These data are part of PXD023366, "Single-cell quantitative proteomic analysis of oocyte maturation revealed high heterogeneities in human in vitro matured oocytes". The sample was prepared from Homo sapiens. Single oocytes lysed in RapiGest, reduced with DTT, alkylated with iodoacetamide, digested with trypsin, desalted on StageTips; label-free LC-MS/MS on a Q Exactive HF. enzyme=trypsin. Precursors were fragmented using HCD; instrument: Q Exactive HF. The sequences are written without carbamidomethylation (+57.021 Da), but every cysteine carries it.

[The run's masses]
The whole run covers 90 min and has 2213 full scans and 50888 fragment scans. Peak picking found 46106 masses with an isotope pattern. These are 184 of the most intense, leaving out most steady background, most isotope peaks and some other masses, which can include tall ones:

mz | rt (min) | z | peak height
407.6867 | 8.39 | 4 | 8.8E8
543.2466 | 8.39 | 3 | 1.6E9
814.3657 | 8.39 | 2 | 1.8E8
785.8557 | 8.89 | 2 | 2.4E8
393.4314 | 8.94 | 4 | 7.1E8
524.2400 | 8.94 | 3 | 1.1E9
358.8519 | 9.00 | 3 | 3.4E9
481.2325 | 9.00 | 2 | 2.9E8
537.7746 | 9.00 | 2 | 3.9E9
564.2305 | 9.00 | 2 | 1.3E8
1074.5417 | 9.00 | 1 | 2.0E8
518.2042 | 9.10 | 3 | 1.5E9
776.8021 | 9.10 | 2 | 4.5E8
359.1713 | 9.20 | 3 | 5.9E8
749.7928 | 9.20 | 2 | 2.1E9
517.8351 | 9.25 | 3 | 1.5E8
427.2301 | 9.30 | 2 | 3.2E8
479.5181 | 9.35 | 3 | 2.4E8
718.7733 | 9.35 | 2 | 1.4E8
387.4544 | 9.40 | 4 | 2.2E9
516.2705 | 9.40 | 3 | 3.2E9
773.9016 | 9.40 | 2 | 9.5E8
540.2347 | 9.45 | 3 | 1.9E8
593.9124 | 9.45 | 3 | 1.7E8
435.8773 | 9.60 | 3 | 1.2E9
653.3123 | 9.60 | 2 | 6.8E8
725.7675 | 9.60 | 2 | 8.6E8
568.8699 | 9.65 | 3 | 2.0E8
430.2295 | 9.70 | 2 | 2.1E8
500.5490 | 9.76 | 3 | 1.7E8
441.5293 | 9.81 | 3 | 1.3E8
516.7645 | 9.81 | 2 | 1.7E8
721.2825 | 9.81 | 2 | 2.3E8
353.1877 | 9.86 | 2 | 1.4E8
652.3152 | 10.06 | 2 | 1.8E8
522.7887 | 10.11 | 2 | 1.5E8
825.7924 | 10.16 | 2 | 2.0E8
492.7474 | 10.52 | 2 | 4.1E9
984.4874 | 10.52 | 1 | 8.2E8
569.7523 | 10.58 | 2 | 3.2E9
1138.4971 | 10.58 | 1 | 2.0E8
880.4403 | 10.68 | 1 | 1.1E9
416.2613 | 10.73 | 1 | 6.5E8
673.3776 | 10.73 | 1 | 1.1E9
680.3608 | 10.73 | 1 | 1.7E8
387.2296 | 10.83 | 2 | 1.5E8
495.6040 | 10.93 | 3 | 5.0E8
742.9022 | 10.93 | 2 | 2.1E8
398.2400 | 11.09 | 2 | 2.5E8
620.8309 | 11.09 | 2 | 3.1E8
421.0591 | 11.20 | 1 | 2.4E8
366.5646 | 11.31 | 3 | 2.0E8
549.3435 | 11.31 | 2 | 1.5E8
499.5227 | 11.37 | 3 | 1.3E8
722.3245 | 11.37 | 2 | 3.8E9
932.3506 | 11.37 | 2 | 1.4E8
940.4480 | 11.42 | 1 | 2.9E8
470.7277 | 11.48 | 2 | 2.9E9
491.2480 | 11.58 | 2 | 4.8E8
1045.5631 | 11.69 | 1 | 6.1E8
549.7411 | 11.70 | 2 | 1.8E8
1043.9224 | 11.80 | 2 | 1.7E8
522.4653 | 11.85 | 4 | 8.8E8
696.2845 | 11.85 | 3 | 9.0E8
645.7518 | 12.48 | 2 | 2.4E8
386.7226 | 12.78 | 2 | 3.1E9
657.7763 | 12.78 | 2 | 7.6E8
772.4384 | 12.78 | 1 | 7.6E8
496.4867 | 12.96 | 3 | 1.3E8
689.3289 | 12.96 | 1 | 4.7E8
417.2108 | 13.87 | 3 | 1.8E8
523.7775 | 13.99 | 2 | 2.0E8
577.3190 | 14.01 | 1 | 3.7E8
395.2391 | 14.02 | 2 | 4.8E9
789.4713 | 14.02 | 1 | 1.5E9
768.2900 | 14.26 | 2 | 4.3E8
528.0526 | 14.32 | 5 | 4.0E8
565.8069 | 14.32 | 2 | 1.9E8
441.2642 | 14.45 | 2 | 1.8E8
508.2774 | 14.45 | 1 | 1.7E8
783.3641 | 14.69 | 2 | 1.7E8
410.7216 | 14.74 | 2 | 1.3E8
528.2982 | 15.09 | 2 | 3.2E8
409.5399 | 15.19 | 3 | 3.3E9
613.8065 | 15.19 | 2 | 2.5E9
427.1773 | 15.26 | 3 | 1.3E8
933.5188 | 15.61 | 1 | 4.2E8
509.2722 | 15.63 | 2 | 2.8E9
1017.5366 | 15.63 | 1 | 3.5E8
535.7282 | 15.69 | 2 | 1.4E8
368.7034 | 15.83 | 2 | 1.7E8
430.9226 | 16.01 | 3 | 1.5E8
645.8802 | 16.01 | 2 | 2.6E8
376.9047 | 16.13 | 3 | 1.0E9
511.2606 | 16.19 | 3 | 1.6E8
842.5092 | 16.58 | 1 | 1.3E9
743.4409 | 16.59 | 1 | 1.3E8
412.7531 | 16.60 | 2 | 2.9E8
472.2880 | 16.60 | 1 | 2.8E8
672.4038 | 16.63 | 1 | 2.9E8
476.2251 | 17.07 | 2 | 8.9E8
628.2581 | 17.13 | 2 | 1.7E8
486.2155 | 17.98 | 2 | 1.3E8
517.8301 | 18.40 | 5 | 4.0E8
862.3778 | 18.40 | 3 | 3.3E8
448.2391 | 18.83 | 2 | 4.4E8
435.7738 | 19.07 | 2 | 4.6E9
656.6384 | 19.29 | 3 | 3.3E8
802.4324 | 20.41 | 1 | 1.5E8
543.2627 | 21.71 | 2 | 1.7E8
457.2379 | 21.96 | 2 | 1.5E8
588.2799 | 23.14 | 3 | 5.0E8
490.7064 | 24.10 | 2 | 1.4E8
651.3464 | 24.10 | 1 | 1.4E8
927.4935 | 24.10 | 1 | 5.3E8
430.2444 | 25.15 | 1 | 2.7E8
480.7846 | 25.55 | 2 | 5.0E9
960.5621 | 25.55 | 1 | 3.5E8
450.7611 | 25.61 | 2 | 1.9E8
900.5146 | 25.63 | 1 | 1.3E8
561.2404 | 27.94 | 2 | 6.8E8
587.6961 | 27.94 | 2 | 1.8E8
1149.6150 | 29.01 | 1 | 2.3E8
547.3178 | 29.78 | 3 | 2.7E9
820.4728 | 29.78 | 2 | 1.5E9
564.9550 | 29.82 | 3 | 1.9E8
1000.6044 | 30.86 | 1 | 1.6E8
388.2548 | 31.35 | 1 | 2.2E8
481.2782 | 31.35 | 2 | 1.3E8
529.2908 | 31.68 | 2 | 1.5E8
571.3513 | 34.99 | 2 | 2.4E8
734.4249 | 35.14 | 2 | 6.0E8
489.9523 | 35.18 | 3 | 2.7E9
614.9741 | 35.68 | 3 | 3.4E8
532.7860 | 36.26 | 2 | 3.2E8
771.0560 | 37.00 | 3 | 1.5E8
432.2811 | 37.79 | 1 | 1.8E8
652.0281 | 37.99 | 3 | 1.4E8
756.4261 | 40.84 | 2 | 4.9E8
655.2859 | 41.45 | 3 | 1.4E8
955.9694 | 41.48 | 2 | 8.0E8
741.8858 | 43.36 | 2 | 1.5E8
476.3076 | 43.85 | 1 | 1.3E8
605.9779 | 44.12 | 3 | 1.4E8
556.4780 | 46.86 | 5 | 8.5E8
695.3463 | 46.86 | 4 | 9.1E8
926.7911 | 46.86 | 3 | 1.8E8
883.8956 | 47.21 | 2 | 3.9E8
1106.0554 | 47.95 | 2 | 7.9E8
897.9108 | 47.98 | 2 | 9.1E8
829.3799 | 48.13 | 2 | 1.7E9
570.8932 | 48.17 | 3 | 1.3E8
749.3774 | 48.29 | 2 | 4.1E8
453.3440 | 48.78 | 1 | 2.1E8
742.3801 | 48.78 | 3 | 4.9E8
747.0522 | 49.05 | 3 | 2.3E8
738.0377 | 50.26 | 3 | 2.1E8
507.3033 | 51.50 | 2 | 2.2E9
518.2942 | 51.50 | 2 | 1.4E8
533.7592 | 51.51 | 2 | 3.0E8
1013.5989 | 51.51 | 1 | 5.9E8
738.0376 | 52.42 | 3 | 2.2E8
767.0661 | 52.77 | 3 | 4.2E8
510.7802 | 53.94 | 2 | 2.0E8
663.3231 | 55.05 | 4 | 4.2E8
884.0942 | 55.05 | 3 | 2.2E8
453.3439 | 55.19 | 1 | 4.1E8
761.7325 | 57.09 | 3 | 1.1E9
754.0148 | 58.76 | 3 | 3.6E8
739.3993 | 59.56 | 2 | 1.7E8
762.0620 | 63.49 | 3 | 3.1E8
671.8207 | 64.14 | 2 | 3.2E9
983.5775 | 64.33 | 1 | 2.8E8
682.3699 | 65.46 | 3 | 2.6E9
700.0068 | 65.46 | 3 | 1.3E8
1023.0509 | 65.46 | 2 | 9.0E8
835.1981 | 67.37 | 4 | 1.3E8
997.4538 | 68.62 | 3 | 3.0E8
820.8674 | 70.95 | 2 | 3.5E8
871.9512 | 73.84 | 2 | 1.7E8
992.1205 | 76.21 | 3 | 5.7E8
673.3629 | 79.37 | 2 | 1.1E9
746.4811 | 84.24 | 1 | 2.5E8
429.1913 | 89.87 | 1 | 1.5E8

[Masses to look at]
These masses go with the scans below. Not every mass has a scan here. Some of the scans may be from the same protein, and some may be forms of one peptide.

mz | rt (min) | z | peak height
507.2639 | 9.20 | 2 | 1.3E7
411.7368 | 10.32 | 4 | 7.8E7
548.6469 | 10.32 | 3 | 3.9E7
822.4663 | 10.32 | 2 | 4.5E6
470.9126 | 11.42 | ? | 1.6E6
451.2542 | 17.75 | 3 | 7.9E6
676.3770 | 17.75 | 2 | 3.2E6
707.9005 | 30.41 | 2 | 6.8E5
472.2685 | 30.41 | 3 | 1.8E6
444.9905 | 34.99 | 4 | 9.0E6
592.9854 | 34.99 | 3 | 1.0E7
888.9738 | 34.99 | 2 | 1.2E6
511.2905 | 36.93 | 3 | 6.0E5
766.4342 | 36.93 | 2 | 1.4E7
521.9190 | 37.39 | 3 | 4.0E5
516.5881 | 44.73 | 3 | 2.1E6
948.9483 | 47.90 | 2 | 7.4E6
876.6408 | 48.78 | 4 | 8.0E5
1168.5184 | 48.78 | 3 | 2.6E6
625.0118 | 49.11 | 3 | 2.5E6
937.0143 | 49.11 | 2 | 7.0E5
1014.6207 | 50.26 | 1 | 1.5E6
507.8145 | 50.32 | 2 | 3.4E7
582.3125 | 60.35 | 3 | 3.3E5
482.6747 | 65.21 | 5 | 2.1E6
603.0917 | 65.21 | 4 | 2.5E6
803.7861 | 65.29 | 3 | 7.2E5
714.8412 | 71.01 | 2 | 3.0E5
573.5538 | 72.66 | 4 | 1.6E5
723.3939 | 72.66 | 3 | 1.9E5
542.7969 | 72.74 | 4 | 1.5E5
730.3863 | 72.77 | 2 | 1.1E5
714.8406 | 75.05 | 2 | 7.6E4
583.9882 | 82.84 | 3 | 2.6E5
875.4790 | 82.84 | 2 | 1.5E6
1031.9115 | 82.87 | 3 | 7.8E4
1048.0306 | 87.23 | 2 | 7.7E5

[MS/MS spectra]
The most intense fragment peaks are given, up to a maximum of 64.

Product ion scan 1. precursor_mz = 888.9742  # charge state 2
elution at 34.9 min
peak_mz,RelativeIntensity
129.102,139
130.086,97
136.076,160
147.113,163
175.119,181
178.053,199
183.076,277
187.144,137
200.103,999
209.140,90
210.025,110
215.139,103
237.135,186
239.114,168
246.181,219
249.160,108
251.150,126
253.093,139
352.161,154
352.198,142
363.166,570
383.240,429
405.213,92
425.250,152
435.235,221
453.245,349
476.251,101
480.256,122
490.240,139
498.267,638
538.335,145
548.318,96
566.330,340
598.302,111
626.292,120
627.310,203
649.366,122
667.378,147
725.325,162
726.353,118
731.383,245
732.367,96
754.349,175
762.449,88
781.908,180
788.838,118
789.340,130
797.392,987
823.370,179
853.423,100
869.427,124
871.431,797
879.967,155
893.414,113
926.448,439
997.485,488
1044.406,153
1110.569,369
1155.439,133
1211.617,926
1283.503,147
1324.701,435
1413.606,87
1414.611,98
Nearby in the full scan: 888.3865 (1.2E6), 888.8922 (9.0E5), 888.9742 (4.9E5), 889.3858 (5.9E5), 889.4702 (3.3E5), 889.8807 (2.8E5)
Candidates:
1) TLTHLTLAGHIEWER (0.99)
Source protein: NACHT, LRR and PYD domains-containing protein 7 (NLRP7, Q8WX94)
Matched peaks:
* 175.119 = y1+
* 187.144 = a2+
* 215.139 = b2+
* 352.198 = int LTH
* 425.250 = a4+
* 435.235 = b4-H2O+
* 453.245 = b4+
* 490.240 = y3+
* 538.335 = a5+
* 548.318 = b5-H2O+
* 566.330 = b5+
* 649.366 = b6-H2O+
* 667.378 = b6+
* 731.383 = y12++
* 732.367 = y5+
* 762.449 = b7-H2O+
* 781.908 = y13++
* 869.427 = y6+
* 879.967 = p-H2O++
* 926.448 = y7+
* 997.485 = y8+
* 1110.569 = y9+
* 1211.617 = y10+
* 1324.701 = y11+

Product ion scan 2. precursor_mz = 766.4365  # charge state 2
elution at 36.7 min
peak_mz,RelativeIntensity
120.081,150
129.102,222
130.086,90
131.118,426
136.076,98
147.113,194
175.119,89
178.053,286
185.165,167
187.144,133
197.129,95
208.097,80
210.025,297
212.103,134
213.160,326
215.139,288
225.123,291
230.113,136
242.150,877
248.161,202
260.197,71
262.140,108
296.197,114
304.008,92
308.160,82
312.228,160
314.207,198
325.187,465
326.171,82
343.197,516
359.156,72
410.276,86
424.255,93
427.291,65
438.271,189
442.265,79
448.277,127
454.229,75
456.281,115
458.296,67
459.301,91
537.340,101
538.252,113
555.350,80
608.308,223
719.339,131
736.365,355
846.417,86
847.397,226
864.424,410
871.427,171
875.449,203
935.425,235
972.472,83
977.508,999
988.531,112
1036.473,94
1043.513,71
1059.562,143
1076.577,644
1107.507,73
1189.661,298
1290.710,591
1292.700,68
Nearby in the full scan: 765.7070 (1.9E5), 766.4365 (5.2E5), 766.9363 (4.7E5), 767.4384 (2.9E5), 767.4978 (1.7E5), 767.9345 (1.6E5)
Candidates:
1) LQTLVLQQCSITK (0.90)
Source protein: NACHT, LRR and PYD domains-containing protein 7 (NLRP7, Q8WX94)
Matched peaks:
* 129.102 = y1-H2O+
* 130.086 = y1-NH3+
* 147.113 = y1+
* 185.165 = int LV-CO
* 187.144 = int TL-CO
* 197.129 = int TL-H2O
* 213.160 = int LV
* 215.139 = int TL
* 225.123 = b2-NH3+
* 242.150 = b2+
* 248.161 = y2+
* 296.197 = int TLV-H2O
* 314.207 = int TLV
* 325.187 = b3-H2O+
* 326.171 = b3-NH3+
* 343.197 = b3+
* 427.291 = int TLVL
* 438.271 = b4-H2O+
* 442.265 = int QTLV
* 448.277 = y4+
* 456.281 = b4+
* 537.340 = b5-H2O+
* 555.350 = b5+
* 608.308 = y5+
* 719.339 = y6-NH3+
* 736.365 = y6+
* 846.417 = y7-H2O+
* 847.397 = y7-NH3+
* 864.424 = y7+
* 977.508 = y8+
* 1076.577 = y9+
* 1189.661 = y10+
* 1290.710 = y11+
Probably co-isolated: ASAELALGENSEVLK/2 at m/z 765.91, with b3+ 230.113, y2+ 260.197, b4+ 359.156, y8+ 875.449, y9+ 988.531, y10+ 1059.562

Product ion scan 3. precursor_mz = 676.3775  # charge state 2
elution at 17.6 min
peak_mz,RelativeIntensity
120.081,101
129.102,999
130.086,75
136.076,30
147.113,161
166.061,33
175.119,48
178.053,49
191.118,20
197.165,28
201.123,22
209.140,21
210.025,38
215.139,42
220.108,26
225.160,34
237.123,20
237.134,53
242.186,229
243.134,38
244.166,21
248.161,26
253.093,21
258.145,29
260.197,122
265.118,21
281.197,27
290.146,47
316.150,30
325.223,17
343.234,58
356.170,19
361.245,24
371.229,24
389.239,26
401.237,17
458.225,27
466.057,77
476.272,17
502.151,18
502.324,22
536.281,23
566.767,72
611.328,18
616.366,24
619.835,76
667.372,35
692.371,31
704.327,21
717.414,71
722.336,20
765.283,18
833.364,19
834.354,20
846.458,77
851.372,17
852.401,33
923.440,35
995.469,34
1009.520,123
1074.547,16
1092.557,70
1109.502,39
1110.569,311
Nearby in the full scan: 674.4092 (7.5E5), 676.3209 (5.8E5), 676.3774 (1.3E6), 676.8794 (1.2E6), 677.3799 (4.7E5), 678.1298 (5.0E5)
Candidates:
1) LKTYETNLEIK (0.99)
Source protein: NACHT, LRR and PYD domains-containing protein 7 (NLRP7, Q8WX94)
Matched peaks:
* 129.102 = y1-H2O+
* 130.086 = y1-NH3+
* 136.076 = imm Y
* 147.113 = y1+
* 215.139 = int LE-CO
* 225.160 = b2-NH3+
* 237.123 = int TY-CO
* 242.186 = b2+
* 243.134 = int LE
* 260.197 = y2+
* 265.118 = int TY
* 325.223 = b3-H2O+
* 343.234 = b3+
* 371.229 = y3-H2O+
* 389.239 = y3+
* 458.225 = int ETNL
* 502.324 = y4+
* 616.366 = y5+
* 619.835 = y10++
* 667.372 = p-H2O++
* 717.414 = y6+
* 846.458 = y7+
* 1009.520 = y8+
* 1074.547 = b9-H2O+
* 1092.557 = b9+
* 1110.569 = y9+

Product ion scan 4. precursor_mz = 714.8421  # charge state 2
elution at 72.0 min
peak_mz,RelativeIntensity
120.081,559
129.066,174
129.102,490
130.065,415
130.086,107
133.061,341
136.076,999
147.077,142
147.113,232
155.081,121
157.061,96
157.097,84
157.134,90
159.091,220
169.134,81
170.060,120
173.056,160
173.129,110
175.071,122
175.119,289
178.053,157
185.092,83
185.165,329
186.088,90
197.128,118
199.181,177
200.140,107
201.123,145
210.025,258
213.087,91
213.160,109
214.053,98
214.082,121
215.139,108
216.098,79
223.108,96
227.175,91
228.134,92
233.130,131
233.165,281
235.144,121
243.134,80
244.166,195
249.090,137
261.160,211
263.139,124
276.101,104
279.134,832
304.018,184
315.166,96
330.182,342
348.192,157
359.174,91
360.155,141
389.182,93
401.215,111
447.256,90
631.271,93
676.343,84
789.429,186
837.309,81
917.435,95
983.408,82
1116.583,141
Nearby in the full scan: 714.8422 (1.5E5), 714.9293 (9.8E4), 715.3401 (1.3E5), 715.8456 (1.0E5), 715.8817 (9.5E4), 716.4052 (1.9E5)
Candidates:
1) TM[Oxidation]MLM[Oxidation]LCDLLR (0.65)
2) TM[Oxidation]M[Oxidation]LMLCDLLR (0.20)
3) TMM[Oxidation]LM[Oxidation]LCDLLR (0.05)
These differ only in where the modification sits.
Source protein: NACHT, LRR and PYD domains-containing protein 7 (NLRP7, Q8WX94)
Matched peaks (best match):
* 175.119 = y1+
* 185.092 = b2-CH4SO+
* 249.090 = b2+
* 676.343 = y5+
* 789.429 = y6+
* 1116.583 = y9-CH4SO+

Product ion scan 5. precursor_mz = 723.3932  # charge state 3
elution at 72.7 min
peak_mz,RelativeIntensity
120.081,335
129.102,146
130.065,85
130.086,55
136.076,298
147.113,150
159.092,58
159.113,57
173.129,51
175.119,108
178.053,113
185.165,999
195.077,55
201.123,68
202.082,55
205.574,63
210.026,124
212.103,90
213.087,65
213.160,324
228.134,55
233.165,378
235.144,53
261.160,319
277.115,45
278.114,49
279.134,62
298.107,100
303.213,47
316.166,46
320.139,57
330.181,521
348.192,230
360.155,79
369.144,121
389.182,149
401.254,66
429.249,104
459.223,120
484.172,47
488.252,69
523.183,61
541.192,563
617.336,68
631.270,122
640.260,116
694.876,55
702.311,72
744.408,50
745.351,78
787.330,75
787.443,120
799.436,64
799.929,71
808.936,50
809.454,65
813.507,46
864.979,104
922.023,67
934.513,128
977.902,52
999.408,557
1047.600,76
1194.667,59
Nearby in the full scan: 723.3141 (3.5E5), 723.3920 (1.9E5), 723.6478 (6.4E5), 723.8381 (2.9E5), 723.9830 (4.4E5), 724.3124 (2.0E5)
Candidates:
1) NPDLIQVGHFLFGLANEKR (0.99)
Source protein: NACHT, LRR and PYD domains-containing protein 7 (NLRP7, Q8WX94)
Matched peaks:
* 120.081 = imm F
* 175.119 = y1+
* 195.077 = b2-NH3+
* 212.103 = b2+
* 303.213 = y2+
* 617.336 = y5+
* 694.876 = y12++
* 744.408 = y13++
* 787.443 = y7+
* 799.436 = y14-H2O++
* 799.929 = y14-NH3++
* 864.979 = y15++
* 934.513 = y8+
* 1047.600 = y9+
* 1194.667 = y10+

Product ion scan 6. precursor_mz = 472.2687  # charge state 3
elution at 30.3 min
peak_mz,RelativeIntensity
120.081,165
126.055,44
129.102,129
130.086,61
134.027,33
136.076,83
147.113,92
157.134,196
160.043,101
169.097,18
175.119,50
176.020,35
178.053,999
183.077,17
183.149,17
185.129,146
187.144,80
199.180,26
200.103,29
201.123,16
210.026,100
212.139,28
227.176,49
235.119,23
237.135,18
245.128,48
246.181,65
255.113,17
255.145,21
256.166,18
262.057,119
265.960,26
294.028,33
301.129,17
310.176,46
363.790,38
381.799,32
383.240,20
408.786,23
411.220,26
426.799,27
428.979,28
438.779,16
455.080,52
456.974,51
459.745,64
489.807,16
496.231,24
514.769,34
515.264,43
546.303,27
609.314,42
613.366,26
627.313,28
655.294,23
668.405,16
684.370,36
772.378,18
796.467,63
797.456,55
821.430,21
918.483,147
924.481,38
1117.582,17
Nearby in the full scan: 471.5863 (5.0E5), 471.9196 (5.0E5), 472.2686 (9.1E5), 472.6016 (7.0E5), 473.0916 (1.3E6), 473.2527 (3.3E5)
Candidates:
1) LALAQPHNFIYK (0.99)
Source protein: F-box/WD repeat-containing protein 12 (FBXW12, Q6X9E4)
Matched peaks:
* 120.081 = imm F
* 129.102 = y1-H2O+
* 130.086 = y1-NH3+
* 136.076 = imm Y
* 147.113 = y1+
* 157.134 = a2+
* 185.129 = b2+
* 256.166 = int ALA
* 310.176 = y2+
* 411.220 = y6++
* 459.745 = y7++
* 496.231 = int PHNF
* 515.264 = y8-NH3++
* 609.314 = int PHNFI
* 684.370 = y5+
* 772.378 = int PHNFIY
* 821.430 = y6+
* 918.483 = y7+
* 1117.582 = y9+

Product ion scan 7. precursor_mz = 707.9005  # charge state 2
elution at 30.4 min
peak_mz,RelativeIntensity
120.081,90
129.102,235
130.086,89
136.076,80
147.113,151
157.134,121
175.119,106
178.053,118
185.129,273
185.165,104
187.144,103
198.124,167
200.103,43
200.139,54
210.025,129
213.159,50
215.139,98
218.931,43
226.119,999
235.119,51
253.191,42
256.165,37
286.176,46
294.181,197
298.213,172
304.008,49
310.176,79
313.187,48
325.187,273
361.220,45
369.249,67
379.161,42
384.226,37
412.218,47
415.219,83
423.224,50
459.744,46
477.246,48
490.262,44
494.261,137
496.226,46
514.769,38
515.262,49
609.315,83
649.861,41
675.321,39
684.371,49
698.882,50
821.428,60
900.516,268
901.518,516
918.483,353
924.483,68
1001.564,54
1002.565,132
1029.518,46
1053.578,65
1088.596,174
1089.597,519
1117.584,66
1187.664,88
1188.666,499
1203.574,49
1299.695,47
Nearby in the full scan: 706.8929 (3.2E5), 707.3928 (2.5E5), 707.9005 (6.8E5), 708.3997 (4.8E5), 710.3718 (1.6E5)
The same neutral mass as scan 6, in a different charge state and at about the same time. Shared peaks include scan 6's b2+, y1+, y2+, y5+, y6+, y7+, y7++ and y9+.
Candidates:
1) LALAQPHNFIYK (0.99)
Source protein: F-box/WD repeat-containing protein 12 (FBXW12, Q6X9E4)
Matched peaks:
* 120.081 = imm F
* 129.102 = y1-H2O+
* 130.086 = y1-NH3+
* 136.076 = imm Y
* 147.113 = y1+
* 157.134 = a2+
* 185.129 = b2+
* 256.165 = int ALA
* 298.213 = b3+
* 310.176 = y2+
* 313.187 = int LAQ
* 369.249 = b4+
* 384.226 = int ALAQ
* 459.744 = y7++
* 496.226 = int PHNF
* 515.262 = y8-NH3++
* 609.315 = int PHNFI
* 684.371 = y5+
* 821.428 = y6+
* 918.483 = y7+
* 1029.518 = y8-NH3+
* 1088.596 = b10-NH3+
* 1117.584 = y9+

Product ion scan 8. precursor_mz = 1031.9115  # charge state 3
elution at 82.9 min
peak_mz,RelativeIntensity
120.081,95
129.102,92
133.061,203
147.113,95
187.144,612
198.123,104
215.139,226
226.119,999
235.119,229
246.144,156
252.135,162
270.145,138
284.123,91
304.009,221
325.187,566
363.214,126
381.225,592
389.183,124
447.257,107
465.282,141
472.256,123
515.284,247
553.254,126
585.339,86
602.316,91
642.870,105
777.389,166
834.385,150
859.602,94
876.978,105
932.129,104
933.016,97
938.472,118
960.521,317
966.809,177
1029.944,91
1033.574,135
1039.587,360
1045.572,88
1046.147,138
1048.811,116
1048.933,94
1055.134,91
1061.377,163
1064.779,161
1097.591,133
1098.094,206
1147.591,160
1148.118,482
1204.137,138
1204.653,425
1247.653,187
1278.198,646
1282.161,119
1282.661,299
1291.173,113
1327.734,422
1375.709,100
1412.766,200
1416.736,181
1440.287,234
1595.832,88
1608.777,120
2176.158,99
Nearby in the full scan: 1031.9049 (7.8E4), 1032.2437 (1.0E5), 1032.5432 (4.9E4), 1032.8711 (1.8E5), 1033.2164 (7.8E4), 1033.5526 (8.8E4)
Candidates:
1) TLPQVFLTESLLRPSEGSVPLSTFLPHK (0.90)
Source protein: F-box/WD repeat-containing protein 12 (FBXW12, Q6X9E4)
Matched peaks:
* 120.081 = imm F
* 129.102 = y1-H2O+
* 147.113 = y1+
* 187.144 = a2+
* 215.139 = b2+
* 325.187 = int PQV
* 363.214 = y3-H2O+
* 381.225 = y3+
* 472.256 = int PQVF
* 585.339 = int PQVFL
* 933.016 = y17++
* 960.521 = y26+++
* 1039.587 = y9+
* 1097.591 = y20++
* 1098.094 = y20++ M+1
* 1148.118 = y21++
* 1204.653 = y22++
* 1278.198 = y23++
* 1327.734 = y24++
* 1440.287 = y26++
* 1595.832 = y15+
* 2176.158 = y20-H2O+

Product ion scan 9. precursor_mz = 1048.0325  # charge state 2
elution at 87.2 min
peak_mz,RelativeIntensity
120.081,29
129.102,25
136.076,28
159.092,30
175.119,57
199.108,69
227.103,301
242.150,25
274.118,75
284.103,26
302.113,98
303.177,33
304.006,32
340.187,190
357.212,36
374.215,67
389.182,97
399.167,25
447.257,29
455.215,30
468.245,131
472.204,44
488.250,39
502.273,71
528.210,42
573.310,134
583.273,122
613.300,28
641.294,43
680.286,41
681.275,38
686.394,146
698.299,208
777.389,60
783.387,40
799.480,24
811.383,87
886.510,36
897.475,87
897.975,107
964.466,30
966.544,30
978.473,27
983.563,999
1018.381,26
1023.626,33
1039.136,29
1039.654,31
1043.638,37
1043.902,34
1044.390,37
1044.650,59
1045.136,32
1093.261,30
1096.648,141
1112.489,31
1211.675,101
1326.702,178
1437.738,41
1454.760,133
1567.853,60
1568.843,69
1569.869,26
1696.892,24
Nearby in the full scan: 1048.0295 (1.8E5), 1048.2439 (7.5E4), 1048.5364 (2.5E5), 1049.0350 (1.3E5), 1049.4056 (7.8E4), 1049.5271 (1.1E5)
Candidates:
1) DWPELQDDIPSILAQAQR (0.99)
Source protein: NACHT, LRR and PYD domains-containing protein 7 (NLRP7, Q8WX94)
Matched peaks:
* 159.092 = imm W
* 175.119 = y1+
* 199.108 = int PE-CO
* 227.103 = int PE
* 242.150 = int LQ
* 274.118 = a2+
* 284.103 = b2-H2O+
* 302.113 = b2+
* 303.177 = y2+
* 340.187 = int PEL
* 374.215 = y3+
* 399.167 = b3+
* 468.245 = int PELQ
* 472.204 = int LQDD
* 502.273 = y4+
* 528.210 = b4+
* 573.310 = y5+
* 583.273 = int PELQD
* 613.300 = a5+
* 641.294 = b5+
* 686.394 = y6+
* 698.299 = int PELQDD
* 799.480 = y7+
* 886.510 = y8+
* 897.475 = y16++
* 897.975 = y16++ M+1
* 966.544 = y9-NH3+
* 983.563 = y9+
* 1096.648 = y10+
* 1112.489 = b9+
* 1211.675 = y11+
* 1326.702 = y12+
* 1437.738 = y13-NH3+
* 1454.760 = y13+
* 1567.853 = y14+
* 1568.843 = y14+ M+1
* 1696.892 = y15+

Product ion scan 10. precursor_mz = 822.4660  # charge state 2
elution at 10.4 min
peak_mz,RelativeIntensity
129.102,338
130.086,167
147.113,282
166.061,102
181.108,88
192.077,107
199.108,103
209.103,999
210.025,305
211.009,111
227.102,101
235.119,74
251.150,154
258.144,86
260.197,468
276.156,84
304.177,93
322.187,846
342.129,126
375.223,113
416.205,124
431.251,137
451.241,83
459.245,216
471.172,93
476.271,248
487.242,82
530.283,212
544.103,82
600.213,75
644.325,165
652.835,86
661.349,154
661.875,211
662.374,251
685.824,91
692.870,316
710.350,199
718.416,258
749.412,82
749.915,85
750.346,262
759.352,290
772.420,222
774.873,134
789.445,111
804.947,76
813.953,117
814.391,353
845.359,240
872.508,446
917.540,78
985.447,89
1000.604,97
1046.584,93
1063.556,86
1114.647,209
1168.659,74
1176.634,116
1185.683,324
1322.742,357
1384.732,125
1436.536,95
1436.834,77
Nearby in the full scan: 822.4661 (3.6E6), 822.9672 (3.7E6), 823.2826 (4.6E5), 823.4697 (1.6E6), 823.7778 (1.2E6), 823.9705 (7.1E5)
Candidates:
1) AHLHANKPLSVTDLK (0.99)
Source protein: NACHT, LRR and PYD domains-containing protein 7 (NLRP7, Q8WX94)
Matched peaks:
* 129.102 = y1-H2O+
* 130.086 = y1-NH3+
* 147.113 = y1+
* 181.108 = a2+
* 209.103 = b2+
* 251.150 = int HL
* 260.197 = y2+
* 304.177 = b3-H2O+
* 322.187 = b3+
* 375.223 = y3+
* 431.251 = a4+
* 451.241 = int HANK
* 459.245 = b4+
* 476.271 = y4+
* 530.283 = b5+
* 644.325 = b6+
* 661.875 = y12++
* 662.374 = y6+
* 692.870 = b13++
* 718.416 = y13++
* 749.412 = b14++
* 749.915 = b14++ M+1
* 772.420 = b7+
* 813.953 = p-NH3++
* 872.508 = y8+
* 1000.604 = y9+
* 1114.647 = y10+
* 1168.659 = b11+
* 1185.683 = y11+
* 1322.742 = y12+
* 1384.732 = b13+

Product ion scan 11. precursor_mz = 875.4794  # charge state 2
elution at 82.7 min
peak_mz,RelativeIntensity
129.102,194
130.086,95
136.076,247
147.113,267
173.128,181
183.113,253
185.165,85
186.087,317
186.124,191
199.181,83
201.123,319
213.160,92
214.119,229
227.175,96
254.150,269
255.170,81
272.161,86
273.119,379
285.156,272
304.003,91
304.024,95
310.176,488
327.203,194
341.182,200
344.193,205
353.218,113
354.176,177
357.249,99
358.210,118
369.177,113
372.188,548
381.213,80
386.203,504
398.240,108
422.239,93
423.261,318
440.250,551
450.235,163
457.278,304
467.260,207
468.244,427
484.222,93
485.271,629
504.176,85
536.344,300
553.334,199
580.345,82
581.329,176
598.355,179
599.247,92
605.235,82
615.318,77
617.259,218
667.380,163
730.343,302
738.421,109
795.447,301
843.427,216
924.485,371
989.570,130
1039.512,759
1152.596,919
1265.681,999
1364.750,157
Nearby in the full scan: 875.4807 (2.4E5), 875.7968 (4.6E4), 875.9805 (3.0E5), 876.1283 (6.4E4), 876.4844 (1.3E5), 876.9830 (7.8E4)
Candidates:
1) LSANVLLDEGAMLLYK (0.99)
Source protein: NACHT, LRR and PYD domains-containing protein 7 (NLRP7, Q8WX94)
Matched peaks:
* 129.102 = y1-H2O+
* 130.086 = y1-NH3+
* 136.076 = imm Y
* 147.113 = y1+
* 173.128 = a2+
* 183.113 = b2-H2O+
* 185.165 = int VL-CO
* 186.087 = int AN
* 186.124 = int NV-CO
* 199.181 = int LL-CO
* 201.123 = b2+
* 213.160 = int VL
* 214.119 = int NV
* 227.175 = int LL
* 254.150 = b3-H2O+
* 272.161 = b3+
* 273.119 = int SAN
* 285.156 = int ANV
* 310.176 = y2+
* 327.203 = int NVL
* 358.210 = a4+
* 369.177 = b4-NH3+
* 372.188 = int SANV
* 386.203 = b4+
* 398.240 = int ANVL
* 423.261 = y3+
* 457.278 = a5+
* 467.260 = b5-H2O+
* 468.244 = b5-NH3+
* 485.271 = b5+
* 536.344 = y4+
* 580.345 = b6-H2O+
* 581.329 = b6-NH3+
* 598.355 = b6+
* 667.380 = y5+
* 738.421 = y6+
* 795.447 = y7+
* 924.485 = y8+
* 1039.512 = y9+
* 1152.596 = y10+
* 1265.681 = y11+
* 1364.750 = y12+

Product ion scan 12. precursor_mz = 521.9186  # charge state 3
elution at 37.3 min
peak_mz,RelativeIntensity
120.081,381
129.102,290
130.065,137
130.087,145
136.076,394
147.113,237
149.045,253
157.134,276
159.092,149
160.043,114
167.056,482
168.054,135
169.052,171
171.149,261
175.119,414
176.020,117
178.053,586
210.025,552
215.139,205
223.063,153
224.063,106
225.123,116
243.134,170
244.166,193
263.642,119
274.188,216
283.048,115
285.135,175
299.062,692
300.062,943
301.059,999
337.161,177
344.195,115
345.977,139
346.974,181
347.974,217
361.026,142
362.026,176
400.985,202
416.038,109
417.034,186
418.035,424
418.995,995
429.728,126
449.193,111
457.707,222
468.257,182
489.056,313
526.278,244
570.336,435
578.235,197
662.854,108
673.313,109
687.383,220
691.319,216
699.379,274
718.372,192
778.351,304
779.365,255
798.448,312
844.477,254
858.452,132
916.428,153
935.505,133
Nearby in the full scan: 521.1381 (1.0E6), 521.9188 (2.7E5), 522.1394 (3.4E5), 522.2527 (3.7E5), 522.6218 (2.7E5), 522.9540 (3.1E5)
Candidates:
1) HFLQM[Oxidation]LSLENCR (0.90)
Source protein: NACHT, LRR and PYD domains-containing protein 7 (NLRP7, Q8WX94)
Matched peaks:
* 120.081 = imm F
* 175.119 = y1+
* 263.642 = b4++
* 285.135 = b2+
* 337.161 = b5++
* 449.193 = y3+
* 526.278 = b4+
* 578.235 = y4+
* 673.313 = b5+
* 691.319 = y5+
* 778.351 = y6+
Probably co-isolated: IQELFHVEPGLQR/3 at m/z 522.62, with y5+ 570.336, y6+ 699.379, y7+ 798.448, y8+ 935.505

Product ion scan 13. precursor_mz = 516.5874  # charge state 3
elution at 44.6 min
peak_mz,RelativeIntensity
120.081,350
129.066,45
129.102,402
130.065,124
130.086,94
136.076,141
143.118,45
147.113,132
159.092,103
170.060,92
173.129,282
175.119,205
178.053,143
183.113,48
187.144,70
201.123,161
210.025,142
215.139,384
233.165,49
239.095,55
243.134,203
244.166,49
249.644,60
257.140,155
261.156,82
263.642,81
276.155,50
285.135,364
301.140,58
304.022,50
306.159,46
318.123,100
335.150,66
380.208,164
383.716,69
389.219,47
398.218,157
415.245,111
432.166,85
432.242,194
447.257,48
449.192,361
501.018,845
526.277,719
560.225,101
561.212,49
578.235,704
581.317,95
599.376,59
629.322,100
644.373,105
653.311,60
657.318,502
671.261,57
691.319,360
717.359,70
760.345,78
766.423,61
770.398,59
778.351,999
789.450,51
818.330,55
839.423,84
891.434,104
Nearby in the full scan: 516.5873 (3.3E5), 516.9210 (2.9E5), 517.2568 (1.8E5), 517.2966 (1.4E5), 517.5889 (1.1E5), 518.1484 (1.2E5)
Against scan 12, this peptide measures about 15.99 Da lighter. Shared peaks include scan 12's b2+, b4+, b4++, y1+, y3+, y4+, y5+ and y6+. Shifted by that mass: scan 12's b5+ to 657.318.
Candidates:
1) HFLQMLSLENCR (0.99)
Source protein: NACHT, LRR and PYD domains-containing protein 7 (NLRP7, Q8WX94)
Matched peaks:
* 120.081 = imm F
* 173.129 = int LS-CO
* 175.119 = y1+
* 183.113 = int LS-H2O
* 201.123 = int LS
* 215.139 = int LE-CO
* 243.134 = int LE
* 257.140 = a2+
* 263.642 = b4++
* 285.135 = b2+
* 318.123 = y2-NH3+
* 335.150 = y2+
* 380.208 = b3-H2O+
* 389.219 = int FLQ
* 398.218 = b3+
* 432.166 = y3-NH3+
* 449.192 = y3+
* 526.277 = b4+
* 560.225 = y4-H2O+
* 561.212 = y4-NH3+
* 578.235 = y4+
* 629.322 = a5+
* 657.318 = b5+
* 691.319 = y5+
* 760.345 = y6-H2O+
* 770.398 = b6+
* 778.351 = y6+
* 839.423 = b7-H2O+
* 891.434 = y7+

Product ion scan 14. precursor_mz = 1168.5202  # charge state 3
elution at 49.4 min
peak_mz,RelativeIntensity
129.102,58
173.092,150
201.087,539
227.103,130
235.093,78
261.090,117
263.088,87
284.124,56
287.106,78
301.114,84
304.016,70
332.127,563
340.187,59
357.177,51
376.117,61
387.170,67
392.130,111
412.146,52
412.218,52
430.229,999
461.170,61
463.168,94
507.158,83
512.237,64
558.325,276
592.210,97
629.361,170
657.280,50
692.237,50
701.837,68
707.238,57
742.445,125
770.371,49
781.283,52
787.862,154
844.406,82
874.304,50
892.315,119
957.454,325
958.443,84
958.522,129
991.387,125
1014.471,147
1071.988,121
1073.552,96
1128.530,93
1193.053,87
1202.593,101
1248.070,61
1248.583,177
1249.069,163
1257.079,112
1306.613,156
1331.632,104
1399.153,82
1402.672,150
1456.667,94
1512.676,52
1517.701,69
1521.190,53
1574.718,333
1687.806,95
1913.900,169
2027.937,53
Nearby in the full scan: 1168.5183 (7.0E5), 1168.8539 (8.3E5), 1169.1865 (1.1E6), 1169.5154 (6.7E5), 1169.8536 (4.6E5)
Candidates:
1) AEMMEDGQVQEIDNPELGDAEEDSELAKPGEK (0.99)
Source protein: NACHT, LRR and PYD domains-containing protein 7 (NLRP7, Q8WX94)
Matched peaks:
* 129.102 = y1-H2O+
* 173.092 = a2+
* 201.087 = b2+
* 227.103 = int PE
* 235.093 = int MM-CO
* 261.090 = int EM
* 263.088 = int MM
* 284.124 = int PGE
* 301.114 = int DGQ
* 332.127 = b3+
* 340.187 = int PEL
* 357.177 = int VQE
* 376.117 = int MED
* 392.130 = int EMM
* 412.218 = y4-H2O+
* 430.229 = y4+
* 463.168 = b4+
* 507.158 = int MMED
* 512.237 = int PELGD
* 558.325 = y5+
* 592.210 = b5+
* 629.361 = y6+
* 701.837 = y13++
* 707.238 = b6+
* 742.445 = y7+
* 787.862 = y15++
* 844.406 = y16++
* 874.304 = b8-H2O+
* 892.315 = b8+
* 957.454 = y18++
* 958.522 = y9+
* 991.387 = b9+
* 1014.471 = y19++
* 1071.988 = y20++
* 1073.552 = y10+
* 1128.530 = y21++
* 1193.053 = y22++
* 1202.593 = y11+
* 1248.070 = y23-H2O++
* 1248.583 = y23-H2O++ M+1
* 1257.079 = y23++
* 1306.613 = y24++
* 1331.632 = y12+
* 1399.153 = y26++
* 1402.672 = y13+
* 1456.667 = y27++
* 1512.676 = y28-NH3++
* 1517.701 = y14+
* 1521.190 = y28++
* 1574.718 = y15+
* 1687.806 = y16+
* 1913.900 = y18+
* 2027.937 = y19+

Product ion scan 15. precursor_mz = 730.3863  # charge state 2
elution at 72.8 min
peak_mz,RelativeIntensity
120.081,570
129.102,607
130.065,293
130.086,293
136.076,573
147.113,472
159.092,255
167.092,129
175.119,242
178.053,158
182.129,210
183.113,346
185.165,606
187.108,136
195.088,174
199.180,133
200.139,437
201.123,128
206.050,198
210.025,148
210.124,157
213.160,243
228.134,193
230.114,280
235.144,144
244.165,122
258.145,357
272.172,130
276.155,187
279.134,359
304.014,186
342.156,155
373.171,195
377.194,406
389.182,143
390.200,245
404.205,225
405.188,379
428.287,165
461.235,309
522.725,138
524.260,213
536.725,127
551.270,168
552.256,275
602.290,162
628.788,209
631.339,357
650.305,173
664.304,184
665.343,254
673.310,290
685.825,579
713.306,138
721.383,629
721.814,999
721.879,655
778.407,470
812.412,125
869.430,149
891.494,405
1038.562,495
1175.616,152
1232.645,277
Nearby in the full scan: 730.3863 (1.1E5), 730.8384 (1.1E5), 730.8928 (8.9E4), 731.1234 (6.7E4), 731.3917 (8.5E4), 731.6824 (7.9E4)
Candidates:
1) QVGHFLFGLANEK (0.99)
Source protein: NACHT, LRR and PYD domains-containing protein 7 (NLRP7, Q8WX94)
Matched peaks:
* 120.081 = imm F
* 129.102 = y1-H2O+
* 130.086 = y1-NH3+
* 147.113 = y1+
* 167.092 = int GH-CO
* 195.088 = int GH
* 200.139 = a2+
* 210.124 = b2-H2O+
* 228.134 = b2+
* 258.145 = y2-H2O+
* 276.155 = y2+
* 342.156 = int GHF
* 373.171 = y3-NH3+
* 390.200 = y3+
* 404.205 = b4-H2O+
* 405.188 = b4-NH3+
* 461.235 = y4+
* 551.270 = b5-H2O+
* 552.256 = b5-NH3+
* 631.339 = y6+
* 665.343 = b6-NH3+
* 721.383 = p-H2O++
* 721.879 = p-NH3++
* 778.407 = y7+
* 812.412 = b7-NH3+
* 869.430 = b8-NH3+
* 891.494 = y8+
* 1038.562 = y9+
* 1175.616 = y10+
* 1232.645 = y11+

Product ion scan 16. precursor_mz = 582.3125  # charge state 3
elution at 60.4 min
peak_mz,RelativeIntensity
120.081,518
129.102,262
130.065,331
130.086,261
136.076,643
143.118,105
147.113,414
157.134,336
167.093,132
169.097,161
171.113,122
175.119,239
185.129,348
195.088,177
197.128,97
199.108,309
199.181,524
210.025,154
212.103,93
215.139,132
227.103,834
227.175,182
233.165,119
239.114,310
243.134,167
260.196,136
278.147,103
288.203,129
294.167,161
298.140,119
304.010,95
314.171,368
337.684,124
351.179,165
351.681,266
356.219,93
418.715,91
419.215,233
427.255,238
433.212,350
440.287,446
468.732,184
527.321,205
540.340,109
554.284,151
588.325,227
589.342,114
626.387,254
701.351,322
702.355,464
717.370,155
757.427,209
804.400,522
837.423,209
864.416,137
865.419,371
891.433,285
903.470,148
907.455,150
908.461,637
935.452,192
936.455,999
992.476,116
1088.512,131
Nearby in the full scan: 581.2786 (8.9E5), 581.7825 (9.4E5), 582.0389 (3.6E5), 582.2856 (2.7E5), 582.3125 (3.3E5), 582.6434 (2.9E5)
Candidates:
1) LAEILVNTSSENWIR (0.99)
Source protein: NACHT, LRR and PYD domains-containing protein 7 (NLRP7, Q8WX94)
Matched peaks:
* 157.134 = a2+
* 175.119 = y1+
* 185.129 = b2+
* 288.203 = y2+
* 314.171 = b3+
* 427.255 = b4+
* 540.340 = b5+
* 588.325 = y4+
* 717.370 = y5+
* 804.400 = y6+
* 891.433 = y7+
* 992.476 = y8+
* 1088.512 = y9-H2O+

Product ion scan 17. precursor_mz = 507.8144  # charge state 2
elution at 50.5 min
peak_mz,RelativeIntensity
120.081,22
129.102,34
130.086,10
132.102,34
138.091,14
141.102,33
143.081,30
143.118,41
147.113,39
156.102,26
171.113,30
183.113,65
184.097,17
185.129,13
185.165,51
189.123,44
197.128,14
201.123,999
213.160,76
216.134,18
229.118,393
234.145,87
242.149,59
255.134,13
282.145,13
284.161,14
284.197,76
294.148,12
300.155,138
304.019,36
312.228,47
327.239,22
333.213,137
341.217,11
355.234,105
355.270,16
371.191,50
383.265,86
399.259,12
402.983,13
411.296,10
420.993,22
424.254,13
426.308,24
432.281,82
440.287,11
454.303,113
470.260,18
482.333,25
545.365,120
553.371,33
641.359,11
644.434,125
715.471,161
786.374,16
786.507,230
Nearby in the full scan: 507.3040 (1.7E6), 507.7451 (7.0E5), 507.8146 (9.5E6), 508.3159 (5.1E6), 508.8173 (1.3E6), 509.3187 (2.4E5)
Candidates:
1) DLAAVLVVSK (0.99)
Source protein: NACHT, LRR and PYD domains-containing protein 7 (NLRP7, Q8WX94)
Matched peaks:
* 129.102 = y1-H2O+
* 130.086 = y1-NH3+
* 143.081 = int AA
* 143.118 = int AV-CO
* 147.113 = y1+
* 171.113 = int AV
* 185.129 = int LA
* 185.165 = int VL-CO
* 201.123 = a2+
* 213.160 = int VL
* 216.134 = y2-H2O+
* 229.118 = b2+
* 234.145 = y2+
* 242.149 = int AAV
* 282.145 = b3-H2O+
* 284.197 = int AVL
* 300.155 = b3+
* 312.228 = int VLV
* 333.213 = y3+
* 355.234 = int LAAV
* 371.191 = b4+
* 383.265 = int AVLV
* 399.259 = int LVVS
* 411.296 = int VLVV
* 432.281 = y4+
* 470.260 = b5+
* 545.365 = y5+
* 644.434 = y6+
* 715.471 = y7+
* 786.507 = y8+

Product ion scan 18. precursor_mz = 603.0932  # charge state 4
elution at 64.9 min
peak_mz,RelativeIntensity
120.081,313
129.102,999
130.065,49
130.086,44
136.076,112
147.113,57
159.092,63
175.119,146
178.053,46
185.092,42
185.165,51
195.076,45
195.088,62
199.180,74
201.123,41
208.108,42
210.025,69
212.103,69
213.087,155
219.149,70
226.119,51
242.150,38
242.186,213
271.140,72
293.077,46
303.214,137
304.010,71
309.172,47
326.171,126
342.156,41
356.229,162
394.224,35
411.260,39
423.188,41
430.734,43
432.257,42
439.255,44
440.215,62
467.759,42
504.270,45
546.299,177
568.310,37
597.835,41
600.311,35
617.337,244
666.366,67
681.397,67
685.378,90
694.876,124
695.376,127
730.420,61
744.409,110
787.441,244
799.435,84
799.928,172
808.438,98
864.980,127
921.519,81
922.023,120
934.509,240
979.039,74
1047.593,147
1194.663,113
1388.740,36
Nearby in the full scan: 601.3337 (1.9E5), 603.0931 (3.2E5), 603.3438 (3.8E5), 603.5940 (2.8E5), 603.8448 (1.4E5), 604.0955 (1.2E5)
Against scan 5, the neutral mass is about 241.19 Da heavier. The peaks in common include that scan's y5+, y7+, y8+, y9+, y10+, y12++, y13++ and y15++.
Candidates:
1) LKNPDLIQVGHFLFGLANEKR (0.99)
Source protein: NACHT, LRR and PYD domains-containing protein 7 (NLRP7, Q8WX94)
Matched peaks:
* 120.081 = imm F
* 175.119 = y1+
* 185.092 = int PD-CO
* 195.088 = int GH
* 212.103 = int NP
* 213.087 = int PD
* 242.150 = int IQ
* 242.186 = b2+
* 303.214 = y2+
* 309.172 = y5++
* 326.171 = int PDL
* 342.156 = int GHF
* 356.229 = b3+
* 394.224 = y7++
* 432.257 = y3+
* 439.255 = int PDLI
* 440.215 = int NPDL
* 467.759 = y8++
* 546.299 = y4+
* 568.310 = b5+
* 597.835 = y10++
* 600.311 = y5-NH3+
* 617.337 = y5+
* 666.366 = y11++
* 681.397 = b6+
* 685.378 = y18+++
* 694.876 = y12++
* 695.376 = y12++ M+1
* 730.420 = y6+
* 744.409 = y13++
* 787.441 = y7+
* 799.435 = y14-H2O++
* 799.928 = y14-NH3++
* 808.438 = y14++
* 864.980 = y15++
* 921.519 = y16++
* 922.023 = y16++ M+1
* 934.509 = y8+
* 979.039 = y17++
* 1047.593 = y9+
* 1194.663 = y10+
* 1388.740 = y12+

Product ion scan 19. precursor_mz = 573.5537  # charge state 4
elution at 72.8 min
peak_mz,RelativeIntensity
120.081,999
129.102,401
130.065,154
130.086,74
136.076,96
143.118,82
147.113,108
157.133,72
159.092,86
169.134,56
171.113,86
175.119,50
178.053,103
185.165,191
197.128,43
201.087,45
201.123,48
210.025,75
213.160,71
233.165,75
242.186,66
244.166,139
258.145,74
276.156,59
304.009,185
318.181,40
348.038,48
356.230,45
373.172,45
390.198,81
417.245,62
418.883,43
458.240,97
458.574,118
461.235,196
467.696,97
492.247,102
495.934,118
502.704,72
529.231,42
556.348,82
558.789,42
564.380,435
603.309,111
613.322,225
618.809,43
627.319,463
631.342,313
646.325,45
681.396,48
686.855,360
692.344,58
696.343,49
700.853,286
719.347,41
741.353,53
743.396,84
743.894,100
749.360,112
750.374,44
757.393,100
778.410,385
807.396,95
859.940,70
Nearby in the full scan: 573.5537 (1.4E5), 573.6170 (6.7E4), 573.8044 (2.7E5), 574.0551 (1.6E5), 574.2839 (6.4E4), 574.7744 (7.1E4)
Candidates: no peptide assigned

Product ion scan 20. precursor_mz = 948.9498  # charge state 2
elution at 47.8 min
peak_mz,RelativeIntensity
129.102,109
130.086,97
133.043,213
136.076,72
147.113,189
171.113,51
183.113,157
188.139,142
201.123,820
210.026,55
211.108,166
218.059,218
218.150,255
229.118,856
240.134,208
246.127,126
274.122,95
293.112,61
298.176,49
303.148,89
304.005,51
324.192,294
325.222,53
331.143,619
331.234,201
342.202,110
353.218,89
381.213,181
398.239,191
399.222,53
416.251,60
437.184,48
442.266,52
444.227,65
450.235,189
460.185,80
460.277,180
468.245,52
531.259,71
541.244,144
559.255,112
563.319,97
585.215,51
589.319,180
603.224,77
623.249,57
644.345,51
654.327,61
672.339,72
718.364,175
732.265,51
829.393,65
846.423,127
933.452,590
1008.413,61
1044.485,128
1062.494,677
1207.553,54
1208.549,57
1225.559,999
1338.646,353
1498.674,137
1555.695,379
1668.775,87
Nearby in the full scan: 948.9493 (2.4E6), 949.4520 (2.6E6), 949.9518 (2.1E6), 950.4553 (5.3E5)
Candidates:
1) EVLGCLYESQEEELAK (0.99)
Source protein: NACHT, LRR and PYD domains-containing protein 7 (NLRP7, Q8WX94)
Matched peaks:
* 129.102 = y1-H2O+
* 130.086 = y1-NH3+
* 133.043 = imm C(cam)
* 136.076 = imm Y
* 147.113 = y1+
* 171.113 = int LG
* 201.123 = a2+
* 211.108 = b2-H2O+
* 218.059 = int GC
* 218.150 = y2+
* 229.118 = b2+
* 246.127 = int CL-CO
* 274.122 = int CL
* 293.112 = int YE
* 324.192 = b3-H2O+
* 331.143 = int LGC
* 331.234 = y3+
* 342.202 = b3+
* 381.213 = b4-H2O+
* 399.222 = b4+
* 437.184 = int CLY
* 442.266 = y4-H2O+
* 444.227 = int LGCL
* 460.277 = y4+
* 531.259 = a5+
* 541.244 = b5-H2O+
* 559.255 = b5+
* 589.319 = y5+
* 644.345 = a6+
* 654.327 = b6-H2O+
* 672.339 = b6+
* 718.364 = y6+
* 829.393 = y7-NH3+
* 846.423 = y7+
* 933.452 = y8+
* 1044.485 = y9-H2O+
* 1062.494 = y9+
* 1207.553 = y10-H2O+
* 1208.549 = y10-H2O+ M+1
* 1225.559 = y10+
* 1338.646 = y11+
* 1498.674 = y12+
* 1555.695 = y13+
* 1668.775 = y14+

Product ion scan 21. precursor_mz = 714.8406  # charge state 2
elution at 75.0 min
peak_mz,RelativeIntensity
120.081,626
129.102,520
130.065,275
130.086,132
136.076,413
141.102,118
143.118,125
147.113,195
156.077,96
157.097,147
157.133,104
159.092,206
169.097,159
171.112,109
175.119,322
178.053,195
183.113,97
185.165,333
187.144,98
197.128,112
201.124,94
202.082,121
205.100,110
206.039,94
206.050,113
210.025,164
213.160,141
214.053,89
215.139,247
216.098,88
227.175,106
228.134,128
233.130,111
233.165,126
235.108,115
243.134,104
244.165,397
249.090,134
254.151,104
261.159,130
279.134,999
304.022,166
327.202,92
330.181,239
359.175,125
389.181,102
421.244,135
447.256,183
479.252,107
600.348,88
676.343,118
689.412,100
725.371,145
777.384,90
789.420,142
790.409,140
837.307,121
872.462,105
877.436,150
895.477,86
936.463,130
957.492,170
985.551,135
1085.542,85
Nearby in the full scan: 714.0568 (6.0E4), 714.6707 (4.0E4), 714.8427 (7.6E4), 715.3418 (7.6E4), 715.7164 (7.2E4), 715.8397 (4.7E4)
Candidates:
1) TM[Oxidation]MLM[Oxidation]LCDLLR (0.80)
2) TMM[Oxidation]LM[Oxidation]LCDLLR (0.05)
These differ only in where the modification sits.
Source protein: NACHT, LRR and PYD domains-containing protein 7 (NLRP7, Q8WX94)
Matched peaks (best match):
* 175.119 = y1+
* 249.090 = b2+
* 676.343 = y5+
* 789.420 = y6+
* 872.462 = y7-CH4SO+
* 936.463 = y7+
* 985.551 = y8-CH4SO+

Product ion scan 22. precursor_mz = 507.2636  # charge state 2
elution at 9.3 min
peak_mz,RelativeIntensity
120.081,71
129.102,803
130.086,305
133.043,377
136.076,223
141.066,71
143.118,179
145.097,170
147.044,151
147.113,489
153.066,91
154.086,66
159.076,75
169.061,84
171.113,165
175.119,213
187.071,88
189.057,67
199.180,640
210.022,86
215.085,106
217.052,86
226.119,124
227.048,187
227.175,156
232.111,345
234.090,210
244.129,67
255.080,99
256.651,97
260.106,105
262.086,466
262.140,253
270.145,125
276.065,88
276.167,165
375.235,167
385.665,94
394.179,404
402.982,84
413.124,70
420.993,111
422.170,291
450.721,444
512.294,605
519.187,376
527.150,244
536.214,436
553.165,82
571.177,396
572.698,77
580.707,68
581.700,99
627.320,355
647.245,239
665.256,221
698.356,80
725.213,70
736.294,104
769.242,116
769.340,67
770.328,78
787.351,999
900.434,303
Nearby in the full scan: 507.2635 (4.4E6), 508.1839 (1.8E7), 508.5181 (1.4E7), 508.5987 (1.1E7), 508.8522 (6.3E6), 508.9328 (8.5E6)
Candidates:
1) ILCDHVTR (0.99)
Source protein: NACHT, LRR and PYD domains-containing protein 7 (NLRP7, Q8WX94)
Matched peaks:
* 133.043 = imm C(cam)
* 175.119 = y1+
* 199.180 = a2+
* 227.175 = b2+
* 256.651 = y4++
* 276.167 = y2+
* 375.235 = y3+
* 385.665 = y6-NH3++
* 394.179 = y6++
* 413.124 = int CDH
* 450.721 = y7++
* 512.294 = y4+
* 627.320 = y5+
* 769.340 = y6-H2O+
* 770.328 = y6-NH3+
* 787.351 = y6+
* 900.434 = y7+

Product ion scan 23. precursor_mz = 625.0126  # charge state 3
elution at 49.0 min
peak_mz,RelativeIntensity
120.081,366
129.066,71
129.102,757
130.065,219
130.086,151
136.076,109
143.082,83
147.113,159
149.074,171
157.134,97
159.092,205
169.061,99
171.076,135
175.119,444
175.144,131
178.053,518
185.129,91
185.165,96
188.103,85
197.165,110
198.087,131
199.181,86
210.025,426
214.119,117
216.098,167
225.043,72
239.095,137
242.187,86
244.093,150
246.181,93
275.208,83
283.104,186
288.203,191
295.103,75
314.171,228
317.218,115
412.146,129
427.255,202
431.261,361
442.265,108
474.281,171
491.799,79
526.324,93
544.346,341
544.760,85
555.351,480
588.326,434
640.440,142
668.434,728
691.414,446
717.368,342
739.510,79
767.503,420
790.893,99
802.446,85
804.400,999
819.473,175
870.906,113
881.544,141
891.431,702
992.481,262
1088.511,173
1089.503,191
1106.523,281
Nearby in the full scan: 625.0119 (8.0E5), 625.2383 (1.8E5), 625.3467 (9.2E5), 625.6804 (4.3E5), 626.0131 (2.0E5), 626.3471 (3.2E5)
Against scan 16, this peptide measures about 128.10 Da heavier. The peaks in common include that scan's y1+, y2+, y4+, y5+, y6+, y7+ and y8+. Shifted by that mass: scan 16's b3+ to 442.265 (b4+ here), b4+ to 555.351 (b5+ here), b5+ to 668.434 (b6+ here).
Candidates:
1) KLAEILVNTSSENWIR (0.99)
Source protein: NACHT, LRR and PYD domains-containing protein 7 (NLRP7, Q8WX94)
Matched peaks:
* 157.134 = int LA-CO
* 159.092 = imm W
* 175.119 = y1+
* 185.129 = int LA
* 188.103 = int NT-CO
* 198.087 = int NT-H2O
* 214.119 = int VN
* 216.098 = int NT
* 242.187 = b2+
* 244.093 = int EN
* 288.203 = y2+
* 314.171 = int LAE
* 427.255 = int LAEI
* 442.265 = b4+
* 474.281 = y3+
* 491.799 = b9++
* 544.760 = y9-H2O++
* 555.351 = b5+
* 588.326 = y4+
* 640.440 = a6+
* 668.434 = b6+
* 717.368 = y5+
* 739.510 = a7+
* 767.503 = b7+
* 804.400 = y6+
* 881.544 = b8+
* 891.431 = y7+
* 992.481 = y8+
* 1088.511 = y9-H2O+
* 1089.503 = y9-NH3+
* 1106.523 = y9+

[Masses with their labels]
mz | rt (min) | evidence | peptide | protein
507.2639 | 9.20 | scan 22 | ILCDHVTR | NLRP7
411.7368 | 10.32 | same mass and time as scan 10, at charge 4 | AHLHANKPLSVTDLK | NLRP7
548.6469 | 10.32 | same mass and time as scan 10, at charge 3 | AHLHANKPLSVTDLK | NLRP7
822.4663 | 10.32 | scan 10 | AHLHANKPLSVTDLK | NLRP7
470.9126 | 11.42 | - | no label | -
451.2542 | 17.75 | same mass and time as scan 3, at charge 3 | LKTYETNLEIK | NLRP7
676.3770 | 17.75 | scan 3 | LKTYETNLEIK | NLRP7
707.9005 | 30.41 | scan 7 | LALAQPHNFIYK | FBXW12
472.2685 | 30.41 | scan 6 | LALAQPHNFIYK | FBXW12
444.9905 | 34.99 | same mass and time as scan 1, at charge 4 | TLTHLTLAGHIEWER | NLRP7
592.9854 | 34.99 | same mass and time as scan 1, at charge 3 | TLTHLTLAGHIEWER | NLRP7
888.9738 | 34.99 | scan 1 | TLTHLTLAGHIEWER | NLRP7
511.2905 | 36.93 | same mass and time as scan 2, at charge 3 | LQTLVLQQCSITK | NLRP7
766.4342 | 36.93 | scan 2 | LQTLVLQQCSITK | NLRP7
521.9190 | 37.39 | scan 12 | HFLQM[Oxidation]LSLENCR | NLRP7
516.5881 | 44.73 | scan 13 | HFLQMLSLENCR | NLRP7
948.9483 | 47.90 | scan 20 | EVLGCLYESQEEELAK | NLRP7
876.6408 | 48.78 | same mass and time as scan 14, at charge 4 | AEMMEDGQVQEIDNPELGDAEEDSELAKPGEK | NLRP7
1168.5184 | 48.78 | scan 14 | AEMMEDGQVQEIDNPELGDAEEDSELAKPGEK | NLRP7
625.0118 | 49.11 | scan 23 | KLAEILVNTSSENWIR | NLRP7
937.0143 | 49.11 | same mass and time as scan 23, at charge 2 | KLAEILVNTSSENWIR | NLRP7
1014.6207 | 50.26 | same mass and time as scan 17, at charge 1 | DLAAVLVVSK | NLRP7
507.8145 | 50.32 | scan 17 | DLAAVLVVSK | NLRP7
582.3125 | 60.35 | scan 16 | LAEILVNTSSENWIR | NLRP7
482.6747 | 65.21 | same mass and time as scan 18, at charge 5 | LKNPDLIQVGHFLFGLANEKR | NLRP7
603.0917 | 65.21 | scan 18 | LKNPDLIQVGHFLFGLANEKR | NLRP7
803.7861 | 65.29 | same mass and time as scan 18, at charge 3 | LKNPDLIQVGHFLFGLANEKR | NLRP7
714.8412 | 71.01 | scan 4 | TM[Oxidation]MLM[Oxidation]LCDLLR (site uncertain) | NLRP7
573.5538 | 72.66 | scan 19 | no label | -
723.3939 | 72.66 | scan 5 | NPDLIQVGHFLFGLANEKR | NLRP7
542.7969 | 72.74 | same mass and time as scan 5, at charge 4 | NPDLIQVGHFLFGLANEKR | NLRP7
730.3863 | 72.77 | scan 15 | QVGHFLFGLANEK | NLRP7
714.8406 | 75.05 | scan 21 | TM[Oxidation]MLM[Oxidation]LCDLLR (site uncertain) | NLRP7
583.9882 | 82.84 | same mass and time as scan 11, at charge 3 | LSANVLLDEGAMLLYK | NLRP7
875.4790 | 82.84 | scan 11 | LSANVLLDEGAMLLYK | NLRP7
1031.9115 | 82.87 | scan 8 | TLPQVFLTESLLRPSEGSVPLSTFLPHK | FBXW12
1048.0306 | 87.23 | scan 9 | DWPELQDDIPSILAQAQR | NLRP7

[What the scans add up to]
- Scans 1, 2, 3, 4, 5, 9, 10, 11, 12, 13, 14, 15, 16, 17, 18, 20, 21, 22 and 23: 17 peptides of NACHT, LRR and PYD domains-containing protein 7 (NLRP7, Q8WX94). These scans cover residues 53-68, 89-120, 230-247, 510-530, 555-585, 694-701, 732-757, 796-811, 818-829, 837-846, 877-889 and 938-948 of its 980 residues.
- Scans 6, 7 and 8: 2 peptides of F-box/WD repeat-containing protein 12 (FBXW12, Q6X9E4). These scans cover residues 79-90 and 255-282 of its 464 residues.